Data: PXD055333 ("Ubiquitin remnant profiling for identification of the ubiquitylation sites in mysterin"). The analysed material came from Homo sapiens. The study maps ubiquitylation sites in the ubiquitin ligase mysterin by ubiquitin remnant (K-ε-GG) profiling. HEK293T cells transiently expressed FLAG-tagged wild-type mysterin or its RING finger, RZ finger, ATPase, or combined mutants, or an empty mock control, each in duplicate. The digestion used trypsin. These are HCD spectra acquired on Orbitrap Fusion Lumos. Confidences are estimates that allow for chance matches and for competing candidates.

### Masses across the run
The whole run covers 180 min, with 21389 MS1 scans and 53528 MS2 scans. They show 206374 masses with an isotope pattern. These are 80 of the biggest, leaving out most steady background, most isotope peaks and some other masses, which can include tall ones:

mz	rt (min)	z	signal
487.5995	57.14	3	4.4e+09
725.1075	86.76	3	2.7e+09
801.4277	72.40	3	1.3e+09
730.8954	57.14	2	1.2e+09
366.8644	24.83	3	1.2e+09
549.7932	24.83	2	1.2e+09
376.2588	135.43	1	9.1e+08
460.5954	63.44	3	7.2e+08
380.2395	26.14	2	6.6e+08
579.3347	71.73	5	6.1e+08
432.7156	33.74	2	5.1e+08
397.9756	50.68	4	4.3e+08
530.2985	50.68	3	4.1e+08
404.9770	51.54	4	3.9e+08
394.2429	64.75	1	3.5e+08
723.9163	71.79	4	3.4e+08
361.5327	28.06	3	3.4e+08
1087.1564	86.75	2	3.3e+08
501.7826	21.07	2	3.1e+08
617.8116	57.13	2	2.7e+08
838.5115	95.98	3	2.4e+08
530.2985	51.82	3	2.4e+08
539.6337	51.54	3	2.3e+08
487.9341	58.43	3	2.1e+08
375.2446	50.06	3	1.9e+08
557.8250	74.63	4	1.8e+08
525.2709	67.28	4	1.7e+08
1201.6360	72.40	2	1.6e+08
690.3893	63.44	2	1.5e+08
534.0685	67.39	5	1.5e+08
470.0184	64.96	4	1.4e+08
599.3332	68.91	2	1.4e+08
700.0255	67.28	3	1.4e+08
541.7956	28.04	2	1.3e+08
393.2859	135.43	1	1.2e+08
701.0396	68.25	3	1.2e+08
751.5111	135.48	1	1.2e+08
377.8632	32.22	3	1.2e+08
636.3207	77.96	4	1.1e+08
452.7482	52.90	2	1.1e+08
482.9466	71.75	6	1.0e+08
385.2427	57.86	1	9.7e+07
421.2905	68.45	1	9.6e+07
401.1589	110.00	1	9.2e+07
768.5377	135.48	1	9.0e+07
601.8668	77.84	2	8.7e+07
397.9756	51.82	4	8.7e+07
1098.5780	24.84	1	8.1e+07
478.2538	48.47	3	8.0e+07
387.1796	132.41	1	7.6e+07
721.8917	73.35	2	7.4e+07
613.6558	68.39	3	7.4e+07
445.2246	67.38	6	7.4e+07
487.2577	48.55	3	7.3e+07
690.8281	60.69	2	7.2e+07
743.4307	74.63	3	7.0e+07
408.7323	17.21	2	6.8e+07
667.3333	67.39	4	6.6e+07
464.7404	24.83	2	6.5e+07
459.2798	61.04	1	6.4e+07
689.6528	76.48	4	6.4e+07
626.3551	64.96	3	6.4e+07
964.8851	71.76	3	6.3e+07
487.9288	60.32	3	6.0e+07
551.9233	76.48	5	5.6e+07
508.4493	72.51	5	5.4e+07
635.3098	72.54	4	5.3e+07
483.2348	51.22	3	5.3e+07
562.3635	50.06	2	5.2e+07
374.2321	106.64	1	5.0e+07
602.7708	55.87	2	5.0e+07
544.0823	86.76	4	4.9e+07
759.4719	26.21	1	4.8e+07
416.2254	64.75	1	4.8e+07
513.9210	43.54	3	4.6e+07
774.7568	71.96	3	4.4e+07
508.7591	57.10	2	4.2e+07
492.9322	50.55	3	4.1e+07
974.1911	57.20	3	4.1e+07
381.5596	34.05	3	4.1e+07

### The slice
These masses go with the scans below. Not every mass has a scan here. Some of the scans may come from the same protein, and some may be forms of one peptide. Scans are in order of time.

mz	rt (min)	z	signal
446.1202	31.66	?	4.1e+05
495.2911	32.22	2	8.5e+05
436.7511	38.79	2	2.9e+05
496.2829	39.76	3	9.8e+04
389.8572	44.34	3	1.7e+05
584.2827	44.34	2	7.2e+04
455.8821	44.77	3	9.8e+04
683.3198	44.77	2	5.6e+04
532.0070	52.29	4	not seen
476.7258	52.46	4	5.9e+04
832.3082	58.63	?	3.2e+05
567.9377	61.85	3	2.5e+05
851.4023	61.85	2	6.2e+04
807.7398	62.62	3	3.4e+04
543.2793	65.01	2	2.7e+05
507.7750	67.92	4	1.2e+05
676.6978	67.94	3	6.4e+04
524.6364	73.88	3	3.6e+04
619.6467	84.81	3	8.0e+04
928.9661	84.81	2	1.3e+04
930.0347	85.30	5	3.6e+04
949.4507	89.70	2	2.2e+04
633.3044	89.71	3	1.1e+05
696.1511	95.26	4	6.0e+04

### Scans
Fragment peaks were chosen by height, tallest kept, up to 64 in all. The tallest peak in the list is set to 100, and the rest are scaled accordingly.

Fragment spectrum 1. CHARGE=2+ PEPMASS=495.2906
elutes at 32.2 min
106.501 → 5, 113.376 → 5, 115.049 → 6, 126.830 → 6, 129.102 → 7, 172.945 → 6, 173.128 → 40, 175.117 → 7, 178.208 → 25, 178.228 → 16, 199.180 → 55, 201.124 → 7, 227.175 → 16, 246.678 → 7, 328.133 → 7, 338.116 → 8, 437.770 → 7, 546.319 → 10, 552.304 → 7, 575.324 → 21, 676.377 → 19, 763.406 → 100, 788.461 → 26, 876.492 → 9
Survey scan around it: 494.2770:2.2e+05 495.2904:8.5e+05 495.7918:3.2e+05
Fragment assignments:
175.117 → y1
575.324 → y4
676.377 → y5
763.406 → y6
876.492 → y7
227.175 → b2
199.180 → a2
173.128 → int. LS-CO
201.124 → int. LS
Proposed peptides:
1) LLSTSAK[+114.0429]R: 99%
Source protein: Ubiquitin-conjugating enzyme E2 E1 (UBE2E1, P51965)

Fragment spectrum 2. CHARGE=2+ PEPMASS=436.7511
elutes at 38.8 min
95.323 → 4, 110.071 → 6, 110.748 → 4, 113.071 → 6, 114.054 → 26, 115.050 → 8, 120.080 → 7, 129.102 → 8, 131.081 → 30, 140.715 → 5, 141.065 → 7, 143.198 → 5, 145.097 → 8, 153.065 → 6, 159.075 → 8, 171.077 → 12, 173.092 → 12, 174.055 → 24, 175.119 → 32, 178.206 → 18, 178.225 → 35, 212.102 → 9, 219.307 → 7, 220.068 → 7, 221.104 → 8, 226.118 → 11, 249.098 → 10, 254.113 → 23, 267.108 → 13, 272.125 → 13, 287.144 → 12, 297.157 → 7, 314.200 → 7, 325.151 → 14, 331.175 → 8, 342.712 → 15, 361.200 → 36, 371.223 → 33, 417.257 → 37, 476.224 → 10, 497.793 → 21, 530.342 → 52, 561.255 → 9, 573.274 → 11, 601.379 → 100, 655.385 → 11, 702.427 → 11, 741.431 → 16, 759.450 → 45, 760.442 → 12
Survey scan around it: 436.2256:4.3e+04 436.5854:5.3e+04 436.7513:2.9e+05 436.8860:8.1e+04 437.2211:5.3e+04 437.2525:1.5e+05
Fragment assignments:
175.119 → y1
417.257 → y2
530.342 → y3
601.379 → y4
702.427 → y5
759.450 → y6
114.054 → b1
171.077 → b2
272.125 → b3
342.712 → y5-H2O^2
741.431 → y6-H2O
371.223 → y6-H2O^2
153.065 → b2-H2O
254.113 → b3-H2O
325.151 → b4-H2O
131.081 → int. GT-CO
141.065 → int. GT-H2O
145.097 → int. TA-CO
159.075 → int. GT
173.092 → int. TA
Proposed peptides:
1) [+42.0106]-AGTALK[+114.0429]R: 99%
Source protein: Ubiquitin-conjugating enzyme E2 G2 (UBE2G2, P60604)

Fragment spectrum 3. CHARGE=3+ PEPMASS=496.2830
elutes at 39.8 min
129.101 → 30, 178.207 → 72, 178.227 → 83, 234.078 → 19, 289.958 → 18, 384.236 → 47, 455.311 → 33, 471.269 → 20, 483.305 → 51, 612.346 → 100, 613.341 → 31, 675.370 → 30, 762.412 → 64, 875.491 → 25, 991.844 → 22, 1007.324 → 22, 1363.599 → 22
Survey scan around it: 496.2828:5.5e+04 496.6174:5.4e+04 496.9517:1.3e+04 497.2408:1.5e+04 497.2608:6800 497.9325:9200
Fragment assignments:
675.370 → y5
762.412 → y6
875.491 → y7
384.236 → b3
483.305 → b4
612.346 → b5
129.101 → y1-H2O
455.311 → a4
Proposed peptides:
1) RINVELSTK[+114.0429]GQK: 85%
Source protein: RNA-binding protein 14 (RBM14, Q96PK6)

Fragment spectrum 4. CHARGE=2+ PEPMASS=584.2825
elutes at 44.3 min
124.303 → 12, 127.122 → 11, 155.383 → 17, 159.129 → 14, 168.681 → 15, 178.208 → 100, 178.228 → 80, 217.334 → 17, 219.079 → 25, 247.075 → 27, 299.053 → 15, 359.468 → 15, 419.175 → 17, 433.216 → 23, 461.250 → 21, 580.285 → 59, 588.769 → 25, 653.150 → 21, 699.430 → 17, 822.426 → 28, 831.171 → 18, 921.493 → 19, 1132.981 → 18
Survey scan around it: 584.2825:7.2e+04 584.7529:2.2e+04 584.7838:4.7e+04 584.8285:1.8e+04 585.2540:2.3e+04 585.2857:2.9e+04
Fragment assignments:
433.216 → y5
580.285 → y6
822.426 → y7
921.493 → y8
461.250 → y8^2
247.075 → b2
219.079 → a2
Proposed peptides:
1) DMVK[+114.0429]FGGSGR: 90%
Source protein: DNA (cytosine-5)-methyltransferase 1 (DNMT1, P26358)

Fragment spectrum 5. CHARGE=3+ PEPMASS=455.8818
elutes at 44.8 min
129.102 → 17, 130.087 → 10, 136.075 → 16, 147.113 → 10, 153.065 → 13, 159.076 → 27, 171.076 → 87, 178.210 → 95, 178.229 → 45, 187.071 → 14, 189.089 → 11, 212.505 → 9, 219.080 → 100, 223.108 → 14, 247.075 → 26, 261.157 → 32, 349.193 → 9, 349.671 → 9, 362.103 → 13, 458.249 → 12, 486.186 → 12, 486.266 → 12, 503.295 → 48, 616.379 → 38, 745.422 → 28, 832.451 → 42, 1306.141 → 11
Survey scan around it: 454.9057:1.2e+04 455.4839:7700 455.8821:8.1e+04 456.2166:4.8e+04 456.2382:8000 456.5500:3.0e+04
Fragment assignments:
147.113 → y1
261.157 → y2
503.295 → y3
616.379 → y4
745.422 → y5
832.451 → y6
247.075 → b2
362.103 → b3
129.102 → y1-H2O
130.087 → y1-NH3
486.266 → y3-NH3
458.249 → y7-H2O^2
219.080 → a2
159.076 → int. DA-CO
171.076 → int. TS-H2O
187.071 → int. DA
189.089 → int. TS
Proposed peptides:
1) DMDATSELK[+114.0429]NK: 99%
Source protein: ER membrane protein complex subunit 5 (MMGT1, Q8N4V1)

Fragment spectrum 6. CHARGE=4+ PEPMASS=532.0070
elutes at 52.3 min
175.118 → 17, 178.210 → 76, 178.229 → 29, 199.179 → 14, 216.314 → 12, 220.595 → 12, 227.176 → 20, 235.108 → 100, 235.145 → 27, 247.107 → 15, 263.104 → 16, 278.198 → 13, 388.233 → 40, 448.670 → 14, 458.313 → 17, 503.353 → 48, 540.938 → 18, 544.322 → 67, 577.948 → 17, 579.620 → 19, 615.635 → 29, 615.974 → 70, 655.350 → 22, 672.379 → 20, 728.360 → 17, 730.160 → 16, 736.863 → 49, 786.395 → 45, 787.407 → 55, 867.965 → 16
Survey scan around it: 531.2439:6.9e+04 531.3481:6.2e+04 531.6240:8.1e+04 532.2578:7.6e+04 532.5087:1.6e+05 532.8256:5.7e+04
Fragment assignments:
175.118 → y1
388.233 → y3
544.322 → y5
672.379 → y6
787.407 → y7
736.863 → y12^2
786.395 → y13^2
263.104 → b2
655.350 → y6-NH3
728.360 → y12-NH3^2
235.108 → a2
Proposed peptides:
1) DFQYVDRDGK[+114.0429]DQGVNVR: 99%
Source protein: Epsin-1 (EPN1, Q9Y6I3)

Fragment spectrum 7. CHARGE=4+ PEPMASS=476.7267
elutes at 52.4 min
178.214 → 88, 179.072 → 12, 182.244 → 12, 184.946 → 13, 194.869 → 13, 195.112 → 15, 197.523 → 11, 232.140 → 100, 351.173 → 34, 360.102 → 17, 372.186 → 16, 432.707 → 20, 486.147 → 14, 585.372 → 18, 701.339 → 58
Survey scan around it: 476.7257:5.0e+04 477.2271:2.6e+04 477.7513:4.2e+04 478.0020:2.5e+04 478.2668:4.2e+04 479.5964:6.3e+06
Fragment assignments:
701.339 → y5
351.173 → y5^2
432.707 → y6^2
372.186 → b2
360.102 → int. DED
Proposed peptides:
1) K[+114.0429]EPVDEDLYPEHYR: 60%
Source protein: DNA (cytosine-5)-methyltransferase 1 (DNMT1, P26358), if the peptide is right

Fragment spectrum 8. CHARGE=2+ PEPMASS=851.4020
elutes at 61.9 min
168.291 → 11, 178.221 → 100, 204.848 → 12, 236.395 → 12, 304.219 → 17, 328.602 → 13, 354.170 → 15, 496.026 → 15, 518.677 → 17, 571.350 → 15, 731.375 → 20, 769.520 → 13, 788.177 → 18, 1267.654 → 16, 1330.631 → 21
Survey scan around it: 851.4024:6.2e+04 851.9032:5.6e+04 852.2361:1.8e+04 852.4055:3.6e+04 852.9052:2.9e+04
Fragment assignments:
571.350 → y5
731.375 → y6
1330.631 → y10
Proposed peptides:
1) EK[+114.0429]YC[+57.0215]YIC[+57.0215]PDIVK: 90%
Source protein: Actin-related protein 3C (ACTR3C, Q9C0K3) (or a close relative)

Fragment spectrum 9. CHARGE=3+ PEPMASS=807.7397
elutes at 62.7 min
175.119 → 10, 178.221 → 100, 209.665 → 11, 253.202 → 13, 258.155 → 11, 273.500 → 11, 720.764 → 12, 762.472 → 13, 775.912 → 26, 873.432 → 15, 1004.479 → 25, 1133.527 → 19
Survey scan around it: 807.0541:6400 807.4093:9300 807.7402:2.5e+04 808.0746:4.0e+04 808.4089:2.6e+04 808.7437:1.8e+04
Fragment assignments:
175.119 → y1
873.432 → y7
1004.479 → y8
1133.527 → y9
Proposed peptides:
1) KTLK[+114.0429]ATASSSAQEMEQQLAER: 40%
2) K[+114.0429]TLKATASSSAQEMEQQLAER: 20%
These differ only in where the modification sits.
Source protein: COP9 signalosome complex subunit 7b (COPS7B, Q9H9Q2), if the peptide is right

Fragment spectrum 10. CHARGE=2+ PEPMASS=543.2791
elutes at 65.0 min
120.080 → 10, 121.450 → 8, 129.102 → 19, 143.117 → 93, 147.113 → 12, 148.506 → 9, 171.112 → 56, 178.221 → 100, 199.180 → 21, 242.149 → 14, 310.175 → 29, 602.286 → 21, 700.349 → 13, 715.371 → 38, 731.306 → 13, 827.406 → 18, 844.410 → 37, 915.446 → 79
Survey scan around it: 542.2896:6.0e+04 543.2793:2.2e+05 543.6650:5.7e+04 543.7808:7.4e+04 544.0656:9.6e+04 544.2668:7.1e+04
Fragment assignments:
147.113 → y1
310.175 → y2
602.286 → y4
715.371 → y5
844.410 → y6
915.446 → y7
171.112 → b2
242.149 → b3
129.102 → y1-H2O
143.117 → a2
Proposed peptides:
1) GLAELYEYK: 99%
Source protein: Cytoskeleton-associated protein 5 (CKAP5, Q14008)

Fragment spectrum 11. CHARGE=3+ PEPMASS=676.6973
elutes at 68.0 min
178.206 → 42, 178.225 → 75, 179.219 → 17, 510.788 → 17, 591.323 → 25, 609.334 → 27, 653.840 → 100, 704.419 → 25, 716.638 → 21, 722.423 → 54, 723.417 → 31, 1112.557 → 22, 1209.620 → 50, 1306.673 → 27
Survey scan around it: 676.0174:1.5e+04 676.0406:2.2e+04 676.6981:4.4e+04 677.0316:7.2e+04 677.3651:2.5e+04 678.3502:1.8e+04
Fragment assignments:
1112.557 → y8
1209.620 → y9
1306.673 → y10
653.840 → y10^2
609.334 → b6
722.423 → b7
591.323 → b6-H2O
704.419 → b7-H2O
Proposed peptides:
1) IHSITGLPPAMQK[+114.0429]VMYK: 85%
Source protein: Ubiquitin domain-containing protein UBFD1 (UBFD1, O14562)

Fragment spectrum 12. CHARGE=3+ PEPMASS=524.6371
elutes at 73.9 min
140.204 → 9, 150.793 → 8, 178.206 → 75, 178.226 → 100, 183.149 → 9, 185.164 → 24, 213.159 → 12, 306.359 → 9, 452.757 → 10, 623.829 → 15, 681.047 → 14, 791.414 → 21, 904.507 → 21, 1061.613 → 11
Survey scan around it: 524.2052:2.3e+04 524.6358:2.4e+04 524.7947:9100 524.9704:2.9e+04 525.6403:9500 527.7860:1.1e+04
Fragment assignments:
791.414 → y5
904.507 → y6
452.757 → y6^2
623.829 → y10^2
213.159 → b2
185.164 → a2
Proposed peptides:
1) VLIGEGVLTK[+114.0429]LC[+57.0215]R: 90%
Source protein: Pleckstrin homology domain-containing family F member 2 (PLEKHF2, Q9H8W4)

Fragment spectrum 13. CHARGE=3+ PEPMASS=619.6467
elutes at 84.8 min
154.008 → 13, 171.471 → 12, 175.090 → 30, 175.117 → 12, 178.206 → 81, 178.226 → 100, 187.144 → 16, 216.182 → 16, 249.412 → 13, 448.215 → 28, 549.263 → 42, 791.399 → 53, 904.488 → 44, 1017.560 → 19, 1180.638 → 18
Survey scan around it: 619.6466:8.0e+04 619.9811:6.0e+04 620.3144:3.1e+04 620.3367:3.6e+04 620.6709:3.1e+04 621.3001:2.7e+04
Fragment assignments:
175.117 → y1
448.215 → y4
549.263 → y5
791.399 → y6
904.488 → y7
1017.560 → y8
1180.638 → y9
175.090 → a2
Proposed peptides:
1) AMTLMEYLIK[+114.0429]TGSER: 99%
Source protein: Epsin-1 (EPN1, Q9Y6I3)

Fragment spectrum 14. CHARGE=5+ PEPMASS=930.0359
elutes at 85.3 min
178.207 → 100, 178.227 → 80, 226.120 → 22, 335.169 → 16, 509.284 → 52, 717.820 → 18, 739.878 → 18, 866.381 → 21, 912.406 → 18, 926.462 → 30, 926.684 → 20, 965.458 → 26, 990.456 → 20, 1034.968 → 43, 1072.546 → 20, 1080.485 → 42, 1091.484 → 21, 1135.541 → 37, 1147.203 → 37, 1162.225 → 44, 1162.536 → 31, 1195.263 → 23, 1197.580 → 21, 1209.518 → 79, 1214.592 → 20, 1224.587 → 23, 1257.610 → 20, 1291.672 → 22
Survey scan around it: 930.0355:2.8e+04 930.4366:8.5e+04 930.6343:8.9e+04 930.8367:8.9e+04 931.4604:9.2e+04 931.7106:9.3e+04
Fragment assignments:
509.284 → y4
1072.546 → y9
1034.968 → y18^2
866.381 → b8
965.458 → b9
1080.485 → b10
1209.518 → b11
717.820 → b13^2
Proposed peptides:
1) YGQHPPDAVDEPQMLTNEK[+114.0429]LSIFDANESGFESYEALPQHK: 60%
Source protein: DNA (cytosine-5)-methyltransferase 1 (DNMT1, P26358), if the peptide is right

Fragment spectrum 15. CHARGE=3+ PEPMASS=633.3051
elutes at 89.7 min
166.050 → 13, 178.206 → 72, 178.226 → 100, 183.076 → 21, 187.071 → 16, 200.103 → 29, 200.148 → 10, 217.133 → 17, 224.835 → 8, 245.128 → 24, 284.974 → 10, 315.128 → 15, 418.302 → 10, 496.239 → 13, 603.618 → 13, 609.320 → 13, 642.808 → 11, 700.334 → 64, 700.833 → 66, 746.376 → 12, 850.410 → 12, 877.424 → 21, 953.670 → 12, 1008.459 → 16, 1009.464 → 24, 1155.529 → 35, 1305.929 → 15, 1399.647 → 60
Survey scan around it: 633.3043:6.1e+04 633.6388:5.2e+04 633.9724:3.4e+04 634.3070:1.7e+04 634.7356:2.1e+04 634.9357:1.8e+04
Fragment assignments:
496.239 → y4
609.320 → y5
746.376 → y6
877.424 → y7
1008.459 → y8
1155.529 → y9
1399.647 → y11
700.334 → y11^2
200.103 → b2
315.128 → b3
183.076 → b2-NH3
187.071 → int. DA
217.133 → int. PF-CO
245.128 → int. PF
700.833 → y11^2 iso1
Proposed peptides:
1) AQDALPFFMMHLGYEK: 99%
Source protein: Cytoskeleton-associated protein 5 (CKAP5, Q14008)

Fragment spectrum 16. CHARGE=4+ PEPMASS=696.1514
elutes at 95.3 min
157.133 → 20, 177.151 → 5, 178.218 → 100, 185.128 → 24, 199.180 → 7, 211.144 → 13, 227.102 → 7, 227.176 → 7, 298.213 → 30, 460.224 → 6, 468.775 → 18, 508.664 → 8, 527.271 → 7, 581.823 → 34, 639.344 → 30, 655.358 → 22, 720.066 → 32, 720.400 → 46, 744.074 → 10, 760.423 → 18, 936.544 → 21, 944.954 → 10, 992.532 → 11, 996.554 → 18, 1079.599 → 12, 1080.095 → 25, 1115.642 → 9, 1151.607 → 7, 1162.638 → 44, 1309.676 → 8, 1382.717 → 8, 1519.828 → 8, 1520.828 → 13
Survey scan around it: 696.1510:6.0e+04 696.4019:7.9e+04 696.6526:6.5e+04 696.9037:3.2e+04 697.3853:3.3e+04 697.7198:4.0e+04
Fragment assignments:
936.544 → y8
468.775 → y8^2
1162.638 → y10
581.823 → y10^2
655.358 → y11^2
760.423 → y13^2
1079.599 → y18^2
720.066 → y18^3
185.128 → b2
298.213 → b3
157.133 → a2
199.180 → int. II-CO
211.144 → int. LP
227.102 → int. PE
227.176 → int. II
639.344 → int. PGEK[+114.0429]L
720.400 → y18^3 iso1
1080.095 → y18^2 iso1
Proposed peptides:
1) AIILAAAPGEK[+114.0429]LPLFPEPLHVFAPR: 90%
Source protein: DNA (cytosine-5)-methyltransferase 1 (DNMT1, P26358)

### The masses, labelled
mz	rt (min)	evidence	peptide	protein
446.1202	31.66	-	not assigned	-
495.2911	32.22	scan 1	LLSTSAK[+114.0429]R	UBE2E1
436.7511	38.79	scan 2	[+42.0106]-AGTALK[+114.0429]R	UBE2G2
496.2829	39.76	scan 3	RINVELSTK[+114.0429]GQK	RBM14
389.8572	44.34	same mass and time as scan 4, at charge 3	DMVK[+114.0429]FGGSGR	DNMT1
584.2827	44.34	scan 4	DMVK[+114.0429]FGGSGR	DNMT1
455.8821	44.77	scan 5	DMDATSELK[+114.0429]NK	MMGT1
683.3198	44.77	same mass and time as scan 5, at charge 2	DMDATSELK[+114.0429]NK	MMGT1
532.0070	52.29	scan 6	DFQYVDRDGK[+114.0429]DQGVNVR	EPN1
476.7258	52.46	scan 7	K[+114.0429]EPVDEDLYPEHYR (uncertain)	DNMT1, if the peptide is right
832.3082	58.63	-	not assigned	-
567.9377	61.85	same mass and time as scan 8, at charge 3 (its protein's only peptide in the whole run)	EK[+114.0429]YC[+57.0215]YIC[+57.0215]PDIVK	ACTR3C (or a close relative) (rests on one peptide)
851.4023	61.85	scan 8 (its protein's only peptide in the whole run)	EK[+114.0429]YC[+57.0215]YIC[+57.0215]PDIVK	ACTR3C (or a close relative) (rests on one peptide)
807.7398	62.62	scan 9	KTLK[+114.0429]ATASSSAQEMEQQLAER (only a guess)	COPS7B, if the peptide is right
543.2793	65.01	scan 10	GLAELYEYK	CKAP5
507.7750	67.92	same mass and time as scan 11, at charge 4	IHSITGLPPAMQK[+114.0429]VMYK	UBFD1
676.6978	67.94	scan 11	IHSITGLPPAMQK[+114.0429]VMYK	UBFD1
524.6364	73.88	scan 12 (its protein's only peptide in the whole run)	VLIGEGVLTK[+114.0429]LC[+57.0215]R	PLEKHF2 (rests on one peptide)
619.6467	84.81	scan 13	AMTLMEYLIK[+114.0429]TGSER	EPN1
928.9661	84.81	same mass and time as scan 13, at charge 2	AMTLMEYLIK[+114.0429]TGSER	EPN1
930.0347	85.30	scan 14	YGQHPPDAVDEPQMLTNEK[+114.0429]LSIFDANESGFESYEALPQHK (uncertain)	DNMT1, if the peptide is right
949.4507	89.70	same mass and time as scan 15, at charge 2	AQDALPFFMMHLGYEK	CKAP5
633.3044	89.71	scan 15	AQDALPFFMMHLGYEK	CKAP5
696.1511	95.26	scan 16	AIILAAAPGEK[+114.0429]LPLFPEPLHVFAPR	DNMT1

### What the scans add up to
- Scans 4 and 16: 2 peptides of DNA (cytosine-5)-methyltransferase 1 (DNMT1, P26358). These scans cover residues 672-681 and 1313-1337 of its 1616 residues. Scans 7 and 14 may belong here too.
- Scans 6 and 13: 2 peptides of Epsin-1 (EPN1, Q9Y6I3). These scans cover residues 77-91 and 108-124 of its 576 residues.
- Scans 10 and 15: 2 peptides of Cytoskeleton-associated protein 5 (CKAP5, Q14008). These scans cover residues 1038-1053 and 1849-1857 of its 2032 residues.